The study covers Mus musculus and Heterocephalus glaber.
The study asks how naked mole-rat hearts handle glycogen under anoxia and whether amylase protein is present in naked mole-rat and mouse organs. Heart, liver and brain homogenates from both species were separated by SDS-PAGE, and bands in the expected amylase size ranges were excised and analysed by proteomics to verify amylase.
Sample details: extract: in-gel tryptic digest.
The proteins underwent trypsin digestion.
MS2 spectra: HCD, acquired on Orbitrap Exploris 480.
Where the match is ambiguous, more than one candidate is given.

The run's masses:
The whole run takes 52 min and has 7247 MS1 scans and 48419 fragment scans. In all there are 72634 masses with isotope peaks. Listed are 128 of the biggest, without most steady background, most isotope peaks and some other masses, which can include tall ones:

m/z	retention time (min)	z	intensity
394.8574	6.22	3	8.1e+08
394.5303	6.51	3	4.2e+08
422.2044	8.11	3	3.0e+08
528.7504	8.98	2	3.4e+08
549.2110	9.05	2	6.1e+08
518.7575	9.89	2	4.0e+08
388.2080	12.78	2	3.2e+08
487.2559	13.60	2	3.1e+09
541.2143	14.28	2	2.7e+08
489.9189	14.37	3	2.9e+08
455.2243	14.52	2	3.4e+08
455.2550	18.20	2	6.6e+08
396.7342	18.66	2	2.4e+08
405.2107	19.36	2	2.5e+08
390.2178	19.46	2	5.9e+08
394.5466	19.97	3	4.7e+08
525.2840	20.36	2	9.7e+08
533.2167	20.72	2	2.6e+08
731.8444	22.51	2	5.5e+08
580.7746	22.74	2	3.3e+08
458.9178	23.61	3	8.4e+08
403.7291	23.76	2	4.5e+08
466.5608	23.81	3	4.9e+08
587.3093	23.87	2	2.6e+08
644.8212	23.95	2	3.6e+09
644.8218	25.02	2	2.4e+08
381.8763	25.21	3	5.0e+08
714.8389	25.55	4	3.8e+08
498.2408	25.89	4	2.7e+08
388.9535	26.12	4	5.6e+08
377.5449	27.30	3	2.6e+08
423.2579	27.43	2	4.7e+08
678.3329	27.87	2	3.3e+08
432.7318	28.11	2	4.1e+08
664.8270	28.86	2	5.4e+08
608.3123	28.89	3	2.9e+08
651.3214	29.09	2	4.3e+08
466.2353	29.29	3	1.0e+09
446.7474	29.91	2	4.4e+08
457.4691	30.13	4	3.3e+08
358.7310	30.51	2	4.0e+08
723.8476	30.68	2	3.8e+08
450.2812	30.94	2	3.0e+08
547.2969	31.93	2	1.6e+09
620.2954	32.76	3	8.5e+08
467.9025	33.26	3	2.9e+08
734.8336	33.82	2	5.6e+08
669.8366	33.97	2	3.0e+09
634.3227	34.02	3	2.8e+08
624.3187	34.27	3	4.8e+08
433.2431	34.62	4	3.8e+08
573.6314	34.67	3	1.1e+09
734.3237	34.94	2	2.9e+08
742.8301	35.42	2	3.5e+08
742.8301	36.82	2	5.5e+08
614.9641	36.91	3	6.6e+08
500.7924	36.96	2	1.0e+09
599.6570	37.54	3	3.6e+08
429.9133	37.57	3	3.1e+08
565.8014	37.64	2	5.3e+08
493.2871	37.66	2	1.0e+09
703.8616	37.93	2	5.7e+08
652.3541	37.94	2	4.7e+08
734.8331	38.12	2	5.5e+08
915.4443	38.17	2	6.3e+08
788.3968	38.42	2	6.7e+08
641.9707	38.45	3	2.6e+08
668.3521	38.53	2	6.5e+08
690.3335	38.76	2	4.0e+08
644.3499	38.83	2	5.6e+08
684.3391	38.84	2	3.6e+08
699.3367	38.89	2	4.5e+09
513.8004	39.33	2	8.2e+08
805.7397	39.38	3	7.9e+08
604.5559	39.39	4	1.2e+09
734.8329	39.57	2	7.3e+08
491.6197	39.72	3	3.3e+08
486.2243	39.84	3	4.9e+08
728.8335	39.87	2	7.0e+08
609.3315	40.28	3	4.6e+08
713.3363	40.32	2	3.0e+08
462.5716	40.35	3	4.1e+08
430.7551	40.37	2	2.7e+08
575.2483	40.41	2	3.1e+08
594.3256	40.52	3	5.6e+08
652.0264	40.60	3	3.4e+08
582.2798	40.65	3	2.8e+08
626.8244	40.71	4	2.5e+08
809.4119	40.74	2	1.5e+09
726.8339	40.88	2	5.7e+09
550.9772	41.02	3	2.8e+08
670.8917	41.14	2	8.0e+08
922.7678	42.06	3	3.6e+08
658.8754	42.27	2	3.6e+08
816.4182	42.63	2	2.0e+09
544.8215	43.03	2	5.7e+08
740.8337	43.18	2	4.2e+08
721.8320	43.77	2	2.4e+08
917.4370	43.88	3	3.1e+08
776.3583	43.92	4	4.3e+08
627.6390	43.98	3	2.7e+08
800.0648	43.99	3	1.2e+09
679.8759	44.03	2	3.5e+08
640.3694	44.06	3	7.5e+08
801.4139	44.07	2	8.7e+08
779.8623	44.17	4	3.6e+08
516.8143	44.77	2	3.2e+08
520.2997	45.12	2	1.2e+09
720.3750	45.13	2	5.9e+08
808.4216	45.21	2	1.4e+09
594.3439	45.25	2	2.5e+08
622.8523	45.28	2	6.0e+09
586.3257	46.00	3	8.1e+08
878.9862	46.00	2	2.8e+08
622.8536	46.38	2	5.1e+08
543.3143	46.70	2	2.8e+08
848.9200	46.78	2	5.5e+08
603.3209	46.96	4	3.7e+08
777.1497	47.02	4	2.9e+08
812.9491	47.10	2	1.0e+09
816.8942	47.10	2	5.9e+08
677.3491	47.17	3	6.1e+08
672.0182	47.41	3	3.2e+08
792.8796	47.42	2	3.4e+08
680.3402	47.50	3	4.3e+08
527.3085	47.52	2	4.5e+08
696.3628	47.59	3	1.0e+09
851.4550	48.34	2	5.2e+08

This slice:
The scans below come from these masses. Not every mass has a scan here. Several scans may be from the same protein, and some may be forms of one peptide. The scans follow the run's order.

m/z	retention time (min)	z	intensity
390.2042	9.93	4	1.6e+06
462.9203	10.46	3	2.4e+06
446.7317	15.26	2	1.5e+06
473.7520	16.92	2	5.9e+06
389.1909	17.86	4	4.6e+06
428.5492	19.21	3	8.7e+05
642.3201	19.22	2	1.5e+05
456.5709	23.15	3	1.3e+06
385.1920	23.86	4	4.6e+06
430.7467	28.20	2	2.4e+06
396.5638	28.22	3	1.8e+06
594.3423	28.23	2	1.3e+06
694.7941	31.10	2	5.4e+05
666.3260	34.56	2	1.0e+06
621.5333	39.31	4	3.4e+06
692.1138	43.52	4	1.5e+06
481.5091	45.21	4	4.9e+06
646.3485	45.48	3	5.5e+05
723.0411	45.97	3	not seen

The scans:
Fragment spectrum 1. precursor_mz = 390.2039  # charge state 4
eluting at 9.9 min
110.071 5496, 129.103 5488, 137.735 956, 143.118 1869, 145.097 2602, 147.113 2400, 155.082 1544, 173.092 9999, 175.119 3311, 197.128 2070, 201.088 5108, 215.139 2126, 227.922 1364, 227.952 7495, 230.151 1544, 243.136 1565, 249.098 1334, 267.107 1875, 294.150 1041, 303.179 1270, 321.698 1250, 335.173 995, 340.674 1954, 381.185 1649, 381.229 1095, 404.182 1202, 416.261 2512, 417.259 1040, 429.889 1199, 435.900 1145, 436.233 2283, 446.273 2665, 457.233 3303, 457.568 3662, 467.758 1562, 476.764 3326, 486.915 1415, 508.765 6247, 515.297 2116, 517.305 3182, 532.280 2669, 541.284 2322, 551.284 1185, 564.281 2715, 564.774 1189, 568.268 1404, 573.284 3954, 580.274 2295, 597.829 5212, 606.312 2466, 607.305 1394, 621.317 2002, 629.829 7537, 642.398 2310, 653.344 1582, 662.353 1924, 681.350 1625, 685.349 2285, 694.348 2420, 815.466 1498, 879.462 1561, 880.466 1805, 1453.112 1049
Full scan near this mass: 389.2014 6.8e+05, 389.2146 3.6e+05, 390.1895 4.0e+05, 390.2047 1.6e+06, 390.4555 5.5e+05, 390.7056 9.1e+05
Putative peptide: VAEIEHAEKEKM[Oxidation]K [0.99]
Peak assignments:
immonium H 110.071
y1-H2O 129.103
a2 143.118
y1 147.113
y2-CH4SO 230.151
y2 294.150
y8-CH4SO 2+ 476.764
y12 3+ 486.915
y8 2+ 508.765
y9-CH4SO 2+ 541.284
y4 551.284
y9-H2O 2+ 564.281
y9-NH3 2+ 564.774
y9 2+ 573.284
y10-CH4SO 2+ 597.829
y10-NH3 2+ 621.317
y10 2+ 629.829
y5-NH3 662.353
y11-H2O 2+ 685.349
y11 2+ 694.348
y7-CH4SO 815.466
y7 879.462

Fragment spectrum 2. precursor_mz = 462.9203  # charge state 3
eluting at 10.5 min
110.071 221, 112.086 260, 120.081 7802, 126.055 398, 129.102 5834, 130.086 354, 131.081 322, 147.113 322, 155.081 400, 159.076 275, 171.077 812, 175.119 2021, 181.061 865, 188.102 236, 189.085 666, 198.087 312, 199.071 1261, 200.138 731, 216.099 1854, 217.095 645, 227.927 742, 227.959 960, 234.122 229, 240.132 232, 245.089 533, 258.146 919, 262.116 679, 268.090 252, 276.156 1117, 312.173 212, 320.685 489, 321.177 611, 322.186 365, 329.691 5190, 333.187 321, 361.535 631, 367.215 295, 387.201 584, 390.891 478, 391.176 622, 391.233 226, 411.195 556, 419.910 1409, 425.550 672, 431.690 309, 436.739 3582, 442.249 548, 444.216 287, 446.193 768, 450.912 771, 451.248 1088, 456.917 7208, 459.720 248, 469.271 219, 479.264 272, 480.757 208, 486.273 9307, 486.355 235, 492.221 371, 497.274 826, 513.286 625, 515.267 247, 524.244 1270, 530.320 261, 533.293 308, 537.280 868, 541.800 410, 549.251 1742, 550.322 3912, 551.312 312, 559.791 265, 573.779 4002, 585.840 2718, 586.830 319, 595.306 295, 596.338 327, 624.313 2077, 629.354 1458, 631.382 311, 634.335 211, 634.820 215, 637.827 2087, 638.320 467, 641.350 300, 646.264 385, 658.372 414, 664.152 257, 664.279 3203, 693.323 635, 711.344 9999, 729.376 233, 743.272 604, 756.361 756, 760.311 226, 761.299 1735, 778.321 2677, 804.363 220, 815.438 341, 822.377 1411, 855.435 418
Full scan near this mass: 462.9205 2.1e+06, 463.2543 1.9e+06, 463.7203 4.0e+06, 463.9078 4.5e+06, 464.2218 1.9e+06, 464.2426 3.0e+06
Putative peptide: ESAKVVDQAQRR [0.99]
Peak assignments:
immonium R-NH3 112.086
y1 175.119
a2 189.085
b2-H2O 199.071
b5 2+ 258.146
y5-NH3 2+ 321.177
y5 2+ 329.691
y9 3+ 367.215
y6 2+ 387.201
y11 3+ 419.910
y7 2+ 436.739
y3-NH3 442.249
precursor-H2O 3+ 456.917
y8 2+ 486.273
b5-H2O 497.274
y4-NH3 513.286
y4 530.320
y9 2+ 550.322
y10 2+ 585.840
b6-H2O 596.338
y11 2+ 629.354
y5-NH3 641.350
y5 658.372
b7 729.376
y7-NH3 855.435

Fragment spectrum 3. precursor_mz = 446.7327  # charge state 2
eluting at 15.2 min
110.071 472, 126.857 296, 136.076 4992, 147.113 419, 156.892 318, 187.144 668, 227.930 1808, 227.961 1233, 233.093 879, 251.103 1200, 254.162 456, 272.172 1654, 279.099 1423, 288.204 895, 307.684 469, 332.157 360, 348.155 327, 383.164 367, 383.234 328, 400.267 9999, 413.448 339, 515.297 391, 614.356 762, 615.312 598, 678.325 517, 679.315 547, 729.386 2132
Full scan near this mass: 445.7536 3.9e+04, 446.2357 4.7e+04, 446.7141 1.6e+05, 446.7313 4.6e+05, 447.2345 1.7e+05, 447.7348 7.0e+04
Putative peptide: YDVDPRK [0.98]
Peak assignments:
immonium Y 136.076
y1 147.113
a2 251.103
internal PR 254.162
b2 279.099
y5 2+ 307.684
y3-NH3 383.234
y3 400.267
y4 515.297
y5 614.356
y6 729.386

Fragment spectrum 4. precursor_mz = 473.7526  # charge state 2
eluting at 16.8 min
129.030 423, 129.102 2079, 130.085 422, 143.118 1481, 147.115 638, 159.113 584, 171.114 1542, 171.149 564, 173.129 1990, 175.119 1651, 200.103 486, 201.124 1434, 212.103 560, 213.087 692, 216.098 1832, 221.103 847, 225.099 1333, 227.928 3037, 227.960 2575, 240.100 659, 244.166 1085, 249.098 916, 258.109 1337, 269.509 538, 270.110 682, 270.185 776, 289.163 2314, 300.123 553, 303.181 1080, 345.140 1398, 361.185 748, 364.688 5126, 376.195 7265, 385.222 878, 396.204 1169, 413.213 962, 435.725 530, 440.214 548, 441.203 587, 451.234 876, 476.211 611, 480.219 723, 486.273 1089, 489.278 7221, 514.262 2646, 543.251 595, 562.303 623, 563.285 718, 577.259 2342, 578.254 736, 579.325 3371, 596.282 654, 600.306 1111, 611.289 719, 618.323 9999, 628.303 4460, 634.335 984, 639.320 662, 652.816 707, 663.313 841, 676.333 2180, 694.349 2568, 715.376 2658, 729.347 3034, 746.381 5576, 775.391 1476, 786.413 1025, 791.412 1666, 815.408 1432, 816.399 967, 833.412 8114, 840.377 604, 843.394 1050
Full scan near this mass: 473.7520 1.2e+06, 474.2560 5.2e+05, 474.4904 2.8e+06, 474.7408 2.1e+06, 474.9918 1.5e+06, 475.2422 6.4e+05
Putative peptide: LSQELSGGR [0.99]
Peak assignments:
a2 173.129
y1 175.119
b2 201.124
internal SQ 216.098
internal QE-H2O 240.100
internal QE 258.109
y3 289.163
internal SQE 345.140
y7-H2O 2+ 364.688
y4 376.195
b4-H2O 440.214
b4-NH3 441.203
y5 489.278
y6-H2O 600.306
y6 618.323
y7-NH3 729.347
y7 746.381
y8-H2O 815.408
y8 833.412

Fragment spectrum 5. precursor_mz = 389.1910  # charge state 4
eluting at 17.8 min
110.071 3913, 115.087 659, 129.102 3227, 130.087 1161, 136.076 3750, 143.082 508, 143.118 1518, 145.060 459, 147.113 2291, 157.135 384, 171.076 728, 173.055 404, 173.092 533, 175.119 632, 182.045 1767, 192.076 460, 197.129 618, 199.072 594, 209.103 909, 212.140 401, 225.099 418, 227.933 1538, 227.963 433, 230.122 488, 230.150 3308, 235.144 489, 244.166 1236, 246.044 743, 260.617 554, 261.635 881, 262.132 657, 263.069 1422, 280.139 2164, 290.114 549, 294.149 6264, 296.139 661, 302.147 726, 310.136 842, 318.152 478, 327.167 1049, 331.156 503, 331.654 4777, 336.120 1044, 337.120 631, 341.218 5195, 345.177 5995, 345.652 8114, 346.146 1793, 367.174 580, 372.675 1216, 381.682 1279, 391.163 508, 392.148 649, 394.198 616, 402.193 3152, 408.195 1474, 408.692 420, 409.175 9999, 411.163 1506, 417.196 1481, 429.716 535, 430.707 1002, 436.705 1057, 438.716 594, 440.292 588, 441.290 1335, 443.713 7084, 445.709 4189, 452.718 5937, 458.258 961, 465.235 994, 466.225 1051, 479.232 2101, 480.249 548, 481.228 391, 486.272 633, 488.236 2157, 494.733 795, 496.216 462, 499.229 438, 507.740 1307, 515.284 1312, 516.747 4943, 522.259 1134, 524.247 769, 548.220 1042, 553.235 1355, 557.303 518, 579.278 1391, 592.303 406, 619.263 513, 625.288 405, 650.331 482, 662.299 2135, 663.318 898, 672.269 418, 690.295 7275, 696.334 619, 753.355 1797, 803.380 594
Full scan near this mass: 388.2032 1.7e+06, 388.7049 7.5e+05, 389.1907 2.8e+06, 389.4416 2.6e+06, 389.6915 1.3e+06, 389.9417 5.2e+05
Putative peptide: AAHSEGHITAGLDM[Oxidation]K [0.99]
Peak assignments:
immonium H 110.071
a2 115.087
y1-H2O 129.102
y1-NH3 130.087
b2 143.082
y1 147.113
internal TA 173.092
internal AH 209.103
internal HS 225.099
y2-CH4SO 230.150
y4 2+ 261.635
b3-H2O 262.132
internal DM[Oxidation] 263.069
b3 280.139
y2 294.149
b9 3+ 302.147
y3-CH4SO 345.177
b7 2+ 345.652
b4 367.174
y3-H2O 391.163
y3-NH3 392.148
b8 2+ 402.193
y3 409.175
internal HSEG 411.163
b9-H2O 2+ 443.713
b9 2+ 452.718
y4-CH4SO 458.258
b10-H2O 2+ 479.232
b10 2+ 488.236
b5 496.216
b11-H2O 2+ 507.740
y5-CH4SO 515.284
b11 2+ 516.747
y4 522.259
b6 553.235
y5 579.278
a7 662.299
b7 690.295
b8 803.380

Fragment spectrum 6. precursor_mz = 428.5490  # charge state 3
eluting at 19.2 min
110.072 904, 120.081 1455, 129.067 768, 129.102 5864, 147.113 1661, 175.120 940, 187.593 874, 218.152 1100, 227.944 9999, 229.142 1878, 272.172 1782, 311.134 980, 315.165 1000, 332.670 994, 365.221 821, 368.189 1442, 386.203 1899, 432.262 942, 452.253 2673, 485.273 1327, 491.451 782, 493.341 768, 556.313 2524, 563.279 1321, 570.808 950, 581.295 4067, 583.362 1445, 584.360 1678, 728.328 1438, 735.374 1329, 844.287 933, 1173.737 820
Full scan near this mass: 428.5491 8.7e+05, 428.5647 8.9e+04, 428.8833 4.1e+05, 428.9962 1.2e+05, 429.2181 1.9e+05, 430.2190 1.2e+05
Putative peptide: GKEAVAM[Oxidation]ESFAK [0.99]
Peak assignments:
immonium F 120.081
y1-H2O 129.102
y1 147.113
y2 218.152
b3 315.165
y3 365.221
b4-H2O 368.189
b4 386.203
y4 452.253
b5 485.273
b6 556.313
y5-H2O 563.279
y5 581.295
y6 728.328
y7-CH4SO 735.374

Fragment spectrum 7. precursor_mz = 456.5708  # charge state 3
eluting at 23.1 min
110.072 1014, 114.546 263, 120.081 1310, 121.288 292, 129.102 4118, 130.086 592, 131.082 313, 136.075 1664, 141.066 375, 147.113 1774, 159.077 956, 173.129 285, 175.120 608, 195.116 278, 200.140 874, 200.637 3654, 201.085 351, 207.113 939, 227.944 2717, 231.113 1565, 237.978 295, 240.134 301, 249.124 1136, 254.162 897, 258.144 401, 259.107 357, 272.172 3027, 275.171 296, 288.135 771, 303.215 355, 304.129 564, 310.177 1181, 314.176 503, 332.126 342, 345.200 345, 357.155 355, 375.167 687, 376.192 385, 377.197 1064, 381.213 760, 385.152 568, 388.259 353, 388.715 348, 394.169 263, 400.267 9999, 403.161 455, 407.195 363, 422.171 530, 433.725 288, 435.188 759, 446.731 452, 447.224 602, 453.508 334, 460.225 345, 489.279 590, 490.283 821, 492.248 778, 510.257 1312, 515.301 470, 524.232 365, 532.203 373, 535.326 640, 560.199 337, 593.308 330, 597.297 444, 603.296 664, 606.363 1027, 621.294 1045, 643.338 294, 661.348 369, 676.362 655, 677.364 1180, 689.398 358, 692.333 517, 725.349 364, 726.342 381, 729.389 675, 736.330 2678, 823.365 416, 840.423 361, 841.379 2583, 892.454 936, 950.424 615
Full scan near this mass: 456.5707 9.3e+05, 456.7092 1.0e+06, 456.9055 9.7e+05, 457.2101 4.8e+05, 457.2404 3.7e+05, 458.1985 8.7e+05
Against scan 3, the neutral mass is about 475.24 Da heavier. The peaks in common include that scan's y1, y3 and y6.
Putative peptide: EFAKYDVDPRK [0.99]
Peak assignments:
immonium F 120.081
y1-H2O 129.102
y1-NH3 130.086
immonium Y 136.075
y1 147.113
y3 2+ 200.637
a2 249.124
b2-H2O 259.107
y2 303.215
y3 400.267
internal KYD 407.195
y7 2+ 446.731
y6 729.389
b6-H2O 736.330
y7 892.454
b8-H2O 950.424

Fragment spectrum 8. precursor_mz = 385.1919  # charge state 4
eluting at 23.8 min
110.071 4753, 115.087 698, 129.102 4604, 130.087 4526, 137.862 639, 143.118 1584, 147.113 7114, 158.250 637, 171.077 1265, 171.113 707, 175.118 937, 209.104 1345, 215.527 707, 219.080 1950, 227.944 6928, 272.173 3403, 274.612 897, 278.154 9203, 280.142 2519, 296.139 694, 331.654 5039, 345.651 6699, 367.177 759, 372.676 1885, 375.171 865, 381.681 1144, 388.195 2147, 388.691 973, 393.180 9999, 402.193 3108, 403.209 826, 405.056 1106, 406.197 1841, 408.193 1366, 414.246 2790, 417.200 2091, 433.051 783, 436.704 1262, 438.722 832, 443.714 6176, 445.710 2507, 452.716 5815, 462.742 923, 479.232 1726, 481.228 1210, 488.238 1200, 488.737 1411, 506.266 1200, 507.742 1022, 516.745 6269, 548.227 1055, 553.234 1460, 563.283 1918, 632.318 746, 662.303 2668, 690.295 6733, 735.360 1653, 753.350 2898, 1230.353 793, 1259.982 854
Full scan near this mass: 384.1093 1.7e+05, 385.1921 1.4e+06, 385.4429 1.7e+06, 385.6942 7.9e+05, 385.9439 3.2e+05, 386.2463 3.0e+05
Relative to scan 5, this peptide measures about 16.00 Da lighter. The peaks in common include scan 5's b6, b7, b7 2+, b8 2+, b9 2+, b10 2+, b11 2+ and y1. Moved by the same mass: scan 5's y2 to 278.154, y3 to 393.180, y4 to 506.266, y5 to 563.283.
Putative peptide: AAHSEGHITAGLDMK [0.99]
Peak assignments:
immonium H 110.071
a2 115.087
y1-H2O 129.102
y1-NH3 130.087
internal GL-CO 143.118
y1 147.113
internal GL 171.113
internal AH 209.104
y2 278.154
b3 280.142
b7 2+ 345.651
b4 367.177
y3-H2O 375.171
y3 393.180
b8 2+ 402.193
b9-H2O 2+ 443.714
b9 2+ 452.716
b10-H2O 2+ 479.232
b10 2+ 488.238
b10 2+ iso1 488.737
y4 506.266
b11-H2O 2+ 507.742
b11 2+ 516.745
b6 553.234
y5 563.283
a7 662.303
b7 690.295
y7 735.360

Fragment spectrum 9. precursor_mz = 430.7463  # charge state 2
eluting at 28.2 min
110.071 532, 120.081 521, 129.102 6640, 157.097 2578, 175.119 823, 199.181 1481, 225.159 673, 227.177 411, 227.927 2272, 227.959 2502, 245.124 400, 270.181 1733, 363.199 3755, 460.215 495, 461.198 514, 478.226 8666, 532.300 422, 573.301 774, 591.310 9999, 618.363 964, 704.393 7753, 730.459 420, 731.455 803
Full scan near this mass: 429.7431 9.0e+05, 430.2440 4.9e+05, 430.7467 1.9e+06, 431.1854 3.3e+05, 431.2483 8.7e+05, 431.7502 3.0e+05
Putative peptide: GVLLDTSR [0.99]
Peak assignments:
a2 129.102
b2 157.097
y1 175.119
internal LL-CO 199.181
internal LL 227.177
y2-NH3 245.124
b3 270.181
y3 363.199
y4-H2O 460.215
y4-NH3 461.198
y4 478.226
y5-H2O 573.301
y5 591.310
y6 704.393

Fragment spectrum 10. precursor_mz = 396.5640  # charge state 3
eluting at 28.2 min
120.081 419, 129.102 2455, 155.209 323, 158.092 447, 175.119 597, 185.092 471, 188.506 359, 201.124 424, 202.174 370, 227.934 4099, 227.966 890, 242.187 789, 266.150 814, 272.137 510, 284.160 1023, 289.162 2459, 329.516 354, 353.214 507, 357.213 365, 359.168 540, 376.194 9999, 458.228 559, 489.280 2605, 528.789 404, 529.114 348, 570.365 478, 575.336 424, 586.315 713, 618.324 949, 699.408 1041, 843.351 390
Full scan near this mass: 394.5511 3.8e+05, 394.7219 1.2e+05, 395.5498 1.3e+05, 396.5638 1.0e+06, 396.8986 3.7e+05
Against scan 4, this peptide measures about 241.18 Da heavier. Shared peaks include scan 4's y1, y3, y4, y5 and y6.
Putative peptide: LKLSQELSGGR [0.98]
Peak assignments:
y1-NH3 158.092
y1 175.119
internal LS 201.124
b2 242.187
y3-NH3 272.137
y3 289.162
y4-NH3 359.168
y4 376.194
internal LSQE 458.228
y5 489.280
y10-H2O 2+ 528.789
b5 570.365
y6 618.324
b6 699.408

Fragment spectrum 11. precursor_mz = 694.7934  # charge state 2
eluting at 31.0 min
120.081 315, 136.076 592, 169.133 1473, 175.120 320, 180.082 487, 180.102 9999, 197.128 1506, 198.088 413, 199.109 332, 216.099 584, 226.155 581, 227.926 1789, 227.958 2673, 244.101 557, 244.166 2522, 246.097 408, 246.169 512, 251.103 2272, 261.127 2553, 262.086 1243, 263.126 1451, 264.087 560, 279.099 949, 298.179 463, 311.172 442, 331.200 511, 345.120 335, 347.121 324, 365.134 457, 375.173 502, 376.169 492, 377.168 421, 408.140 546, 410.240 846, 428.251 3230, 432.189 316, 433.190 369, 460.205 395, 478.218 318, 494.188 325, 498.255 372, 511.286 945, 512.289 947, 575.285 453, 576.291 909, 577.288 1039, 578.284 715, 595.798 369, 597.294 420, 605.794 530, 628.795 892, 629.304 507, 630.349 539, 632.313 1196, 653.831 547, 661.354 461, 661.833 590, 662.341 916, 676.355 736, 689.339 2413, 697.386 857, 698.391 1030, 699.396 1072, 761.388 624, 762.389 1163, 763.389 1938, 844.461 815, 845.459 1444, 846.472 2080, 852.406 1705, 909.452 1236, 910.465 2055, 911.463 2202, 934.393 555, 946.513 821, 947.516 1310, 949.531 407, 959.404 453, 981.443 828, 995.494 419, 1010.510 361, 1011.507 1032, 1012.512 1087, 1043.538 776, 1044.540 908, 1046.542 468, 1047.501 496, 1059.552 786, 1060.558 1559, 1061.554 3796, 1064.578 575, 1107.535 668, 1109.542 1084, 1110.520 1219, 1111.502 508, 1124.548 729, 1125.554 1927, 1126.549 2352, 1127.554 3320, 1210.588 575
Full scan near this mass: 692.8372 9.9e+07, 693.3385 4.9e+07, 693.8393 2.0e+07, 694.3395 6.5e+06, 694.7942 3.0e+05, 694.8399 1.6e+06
Putative peptide: DYEEYGPSIC[Carbamidomethyl]R [0.90]
Peak assignments:
immonium Y 136.076
y1 175.120
a2 251.103
b2 279.099
b3 408.140
y5 632.313
y6 689.339
y7 852.406
y8 981.443

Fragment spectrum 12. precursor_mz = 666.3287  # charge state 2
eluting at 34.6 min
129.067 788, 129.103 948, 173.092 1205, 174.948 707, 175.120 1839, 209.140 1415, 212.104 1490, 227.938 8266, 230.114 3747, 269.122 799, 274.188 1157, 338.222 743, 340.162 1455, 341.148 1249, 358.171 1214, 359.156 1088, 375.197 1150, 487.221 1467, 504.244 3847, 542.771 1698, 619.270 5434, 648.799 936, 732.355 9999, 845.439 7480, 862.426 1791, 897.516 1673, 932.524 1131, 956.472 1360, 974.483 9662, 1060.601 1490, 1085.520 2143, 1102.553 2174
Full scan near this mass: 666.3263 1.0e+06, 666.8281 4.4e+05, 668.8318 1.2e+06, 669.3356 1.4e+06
Putative peptide: GATQQ[Deamidated]ILDEAER [0.99]
Peak assignments:
b2 129.067
internal AT 173.092
y1 175.120
b3-H2O 212.104
b3 230.114
b4-H2O 340.162
b4-NH3 341.148
b4 358.171
internal TQQ[Deamidated] 359.156
y3 375.197
b5 487.221
y4 504.244
y9-H2O 2+ 542.771
y5 619.270
y6 732.355
y7 845.439
y8-H2O 956.472
y8 974.483
y9-NH3 1085.520
y9 1102.553

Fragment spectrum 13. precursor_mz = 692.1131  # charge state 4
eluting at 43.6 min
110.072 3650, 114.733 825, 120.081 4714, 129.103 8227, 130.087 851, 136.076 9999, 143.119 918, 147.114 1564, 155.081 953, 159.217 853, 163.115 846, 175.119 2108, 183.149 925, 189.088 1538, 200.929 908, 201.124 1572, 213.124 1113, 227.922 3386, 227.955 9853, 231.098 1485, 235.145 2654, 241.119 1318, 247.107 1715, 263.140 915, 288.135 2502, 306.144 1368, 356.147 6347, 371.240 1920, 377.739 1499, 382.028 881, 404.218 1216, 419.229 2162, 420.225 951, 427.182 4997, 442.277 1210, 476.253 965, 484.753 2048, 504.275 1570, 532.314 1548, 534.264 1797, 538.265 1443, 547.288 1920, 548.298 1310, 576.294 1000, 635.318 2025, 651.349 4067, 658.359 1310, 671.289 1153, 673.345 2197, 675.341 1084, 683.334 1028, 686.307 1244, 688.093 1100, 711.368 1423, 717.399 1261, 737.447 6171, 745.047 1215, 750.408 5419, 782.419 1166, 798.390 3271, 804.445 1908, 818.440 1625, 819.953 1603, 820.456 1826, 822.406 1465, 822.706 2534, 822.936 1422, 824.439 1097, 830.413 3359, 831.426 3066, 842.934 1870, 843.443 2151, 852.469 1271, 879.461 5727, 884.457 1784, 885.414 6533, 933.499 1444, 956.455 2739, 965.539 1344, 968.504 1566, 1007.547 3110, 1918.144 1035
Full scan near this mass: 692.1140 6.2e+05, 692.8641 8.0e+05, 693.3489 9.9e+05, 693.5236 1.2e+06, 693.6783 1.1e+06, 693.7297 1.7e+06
Putative peptide: KGSFNPVTHIYTAQDVKEVIEYAR [0.99]
Peak assignments:
immonium H 110.072
immonium F 120.081
immonium Y 136.076
y1 175.119
b4 420.225
b9 2+ 484.753
y8 2+ 504.275
b5 534.264
y4 538.265
y5 651.349
b12 2+ 673.345
y6 750.408
b15 2+ 830.413
b8 831.426
y14 2+ 842.934
y14 2+ iso1 843.443
y7 879.461
b9 968.504
y8 1007.547

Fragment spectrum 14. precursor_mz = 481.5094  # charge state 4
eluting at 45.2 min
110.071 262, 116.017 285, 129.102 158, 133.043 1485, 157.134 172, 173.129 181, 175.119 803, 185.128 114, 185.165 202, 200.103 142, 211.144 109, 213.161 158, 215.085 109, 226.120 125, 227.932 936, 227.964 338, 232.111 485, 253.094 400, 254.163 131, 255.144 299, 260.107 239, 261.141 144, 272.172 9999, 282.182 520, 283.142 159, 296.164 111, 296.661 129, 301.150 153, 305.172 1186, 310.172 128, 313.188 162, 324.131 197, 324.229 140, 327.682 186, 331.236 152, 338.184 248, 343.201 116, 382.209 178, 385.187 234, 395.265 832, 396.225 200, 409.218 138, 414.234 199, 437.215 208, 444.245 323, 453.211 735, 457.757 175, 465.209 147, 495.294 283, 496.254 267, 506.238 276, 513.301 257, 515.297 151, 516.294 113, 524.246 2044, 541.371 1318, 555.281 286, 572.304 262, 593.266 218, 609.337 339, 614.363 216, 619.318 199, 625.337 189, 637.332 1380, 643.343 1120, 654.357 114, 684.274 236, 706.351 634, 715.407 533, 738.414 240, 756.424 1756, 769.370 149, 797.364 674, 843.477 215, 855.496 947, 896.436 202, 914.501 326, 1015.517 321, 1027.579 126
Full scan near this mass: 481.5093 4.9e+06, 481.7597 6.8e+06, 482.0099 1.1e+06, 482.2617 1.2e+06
Putative peptide: SLHDALC[Carbamidomethyl]VLAQTVKDPR [0.99]
Peak assignments:
immonium H 110.071
immonium C(cam) 133.043
internal AL-CO 157.134
a2 173.129
y1 175.119
internal AL 185.128
internal VL-CO 185.165
internal AQ 200.103
internal VL 213.161
internal C[Carbamidomethyl]V-CO 232.111
internal HD 253.094
y2-H2O 254.163
y2-NH3 255.144
internal C[Carbamidomethyl]V 260.107
y2 272.172
internal AQT-H2O 283.142
internal AQT 301.150
internal LAQ 313.188
internal HDA 324.131
b3 338.184
y9 3+ 343.201
internal LAQT 414.234
internal LHDA 437.215
internal TVKD 444.245
b4 453.211
y8 2+ 457.757
b9-H2O 2+ 496.254
b5-H2O 506.238
y4 515.297
b5 524.246
a6 609.337
y5 614.363
b6-H2O 619.318
b6 637.332
y6 715.407
a7 769.370
b7 797.364
y7 843.477
b8 896.436
y8 914.501

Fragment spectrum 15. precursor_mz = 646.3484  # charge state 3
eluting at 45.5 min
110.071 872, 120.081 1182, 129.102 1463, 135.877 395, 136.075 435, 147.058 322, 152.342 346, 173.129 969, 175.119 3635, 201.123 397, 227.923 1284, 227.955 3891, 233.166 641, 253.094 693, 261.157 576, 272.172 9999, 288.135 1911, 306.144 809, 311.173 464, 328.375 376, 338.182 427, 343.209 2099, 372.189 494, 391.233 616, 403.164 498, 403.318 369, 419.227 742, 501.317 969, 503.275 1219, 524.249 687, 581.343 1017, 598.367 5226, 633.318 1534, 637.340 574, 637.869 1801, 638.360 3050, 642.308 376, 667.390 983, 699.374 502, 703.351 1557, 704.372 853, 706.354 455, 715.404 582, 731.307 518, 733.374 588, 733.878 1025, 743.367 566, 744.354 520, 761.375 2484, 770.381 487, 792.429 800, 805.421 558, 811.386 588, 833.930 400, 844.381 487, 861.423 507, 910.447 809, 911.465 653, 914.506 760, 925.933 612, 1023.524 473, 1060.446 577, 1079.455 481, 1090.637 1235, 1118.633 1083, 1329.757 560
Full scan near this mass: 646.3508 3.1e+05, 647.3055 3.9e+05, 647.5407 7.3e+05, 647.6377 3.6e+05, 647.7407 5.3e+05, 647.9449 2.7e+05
Against scan 14, the neutral mass is about 14.01 Da heavier. The peaks in common include that scan's b3, b5, b6, y1, y2, y6 and y8. Moved by the same mass: that scan's b7 to 811.386, b8 to 910.447.
Putative peptide: SLHDALC[Propionamide]VLAQTVKDPR [0.90]
Peak assignments:
immonium H 110.071
a2 173.129
y1 175.119
b2 201.123
y2 272.172
b3 338.182
b5 524.249
b6 637.340
b13-NH3 2+ 703.351
y6 715.404
b7 811.386
b8 910.447
y8 914.506
b9 1023.524

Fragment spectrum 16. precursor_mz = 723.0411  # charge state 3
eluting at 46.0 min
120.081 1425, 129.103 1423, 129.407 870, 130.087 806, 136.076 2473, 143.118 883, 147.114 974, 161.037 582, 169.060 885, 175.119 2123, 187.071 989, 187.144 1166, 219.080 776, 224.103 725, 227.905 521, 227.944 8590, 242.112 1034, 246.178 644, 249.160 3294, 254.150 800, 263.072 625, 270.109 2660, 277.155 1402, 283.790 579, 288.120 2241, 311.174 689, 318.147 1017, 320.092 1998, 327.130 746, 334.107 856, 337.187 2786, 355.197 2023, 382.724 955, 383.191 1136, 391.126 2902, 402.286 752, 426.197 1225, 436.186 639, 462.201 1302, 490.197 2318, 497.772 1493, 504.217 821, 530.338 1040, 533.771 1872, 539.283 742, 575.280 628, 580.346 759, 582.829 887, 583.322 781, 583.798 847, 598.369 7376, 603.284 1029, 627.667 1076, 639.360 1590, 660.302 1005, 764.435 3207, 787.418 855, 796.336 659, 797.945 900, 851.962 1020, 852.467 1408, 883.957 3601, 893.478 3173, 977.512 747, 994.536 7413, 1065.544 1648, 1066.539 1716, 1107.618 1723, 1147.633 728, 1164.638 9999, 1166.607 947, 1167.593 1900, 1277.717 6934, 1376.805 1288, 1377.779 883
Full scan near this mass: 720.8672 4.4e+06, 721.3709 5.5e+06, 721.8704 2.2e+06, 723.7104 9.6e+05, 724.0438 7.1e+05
Putative peptide: EGTIGDM[Oxidation]AVLGITESFQVKR [0.99]
Peak assignments:
immonium F 120.081
b2-H2O 169.060
y1 175.119
b2 187.071
internal M[Oxidation]A 219.080
internal DM[Oxidation] 263.072
b3-H2O 270.109
b3 288.120
internal M[Oxidation]AV 318.147
internal GDM[Oxidation] 320.092
internal DM[Oxidation]A 334.107
y6 2+ 382.724
b4-H2O 383.191
internal GDM[Oxidation]A 391.126
y3 402.286
y8 2+ 497.772
y4 530.338
y10 2+ 582.829
y11 2+ 639.360
y6 764.435
y14 2+ 797.945
y16-CH4SO 2+ 851.962
y16-CH4SO 2+ iso1 852.467
y16 2+ 883.957
y7 893.478
y8-NH3 977.512
y8 994.536
y9 1107.618
y10-NH3 1147.633
y10 1164.638
y11 1277.717
y12 1376.805

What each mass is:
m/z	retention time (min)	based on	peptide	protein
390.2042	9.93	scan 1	VAEIEHAEKEKM[Oxidation]K	Cct2
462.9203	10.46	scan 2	ESAKVVDQAQRR	Actr3b
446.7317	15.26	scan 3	YDVDPRK	Actr3b
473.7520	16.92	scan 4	LSQELSGGR	Actr3b
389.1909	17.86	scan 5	AAHSEGHITAGLDM[Oxidation]K	Cct2
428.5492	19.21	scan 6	GKEAVAM[Oxidation]ESFAK	Cct2
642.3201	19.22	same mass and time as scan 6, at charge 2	GKEAVAM[Oxidation]ESFAK	Cct2
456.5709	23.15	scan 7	EFAKYDVDPRK	Actr3b
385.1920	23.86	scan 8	AAHSEGHITAGLDMK	Cct2
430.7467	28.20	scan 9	GVLLDTSR	Hexa
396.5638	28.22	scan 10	LKLSQELSGGR	Actr3b
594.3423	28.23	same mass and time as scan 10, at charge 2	LKLSQELSGGR	Actr3b
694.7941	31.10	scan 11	DYEEYGPSIC[Carbamidomethyl]R	Actr3b
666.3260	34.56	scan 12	GATQQ[Deamidated]ILDEAER	Cct2
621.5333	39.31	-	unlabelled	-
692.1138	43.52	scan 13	KGSFNPVTHIYTAQDVKEVIEYAR	Hexa
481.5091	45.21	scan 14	SLHDALC[Carbamidomethyl]VLAQTVKDPR	Cct2
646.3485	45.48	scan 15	SLHDALC[Propionamide]VLAQTVKDPR	Cct2
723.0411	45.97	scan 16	EGTIGDM[Oxidation]AVLGITESFQVKR	Cct2

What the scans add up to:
- Scans 1, 5, 6, 8, 12, 14, 15 and 16: 6 peptides of T-complex protein 1 subunit beta (Cct2, P80314, Mus musculus). These scans cover residues 264-276, 377-405, 430-441 and 467-501 of its 535 residues.
- Scans 2, 3, 4, 7, 10 and 11: 6 peptides of Actin-related protein 3B (Actr3b, Q641P0, Mus musculus). These scans cover residues 39-50, 241-251, 347-357 and 399-409 of its 418 residues.
- Scans 9 and 13: 2 peptides of Beta-hexosaminidase subunit alpha (Hexa, P29416, Mus musculus). These scans cover residues 171-178 and 224-247 of its 528 residues.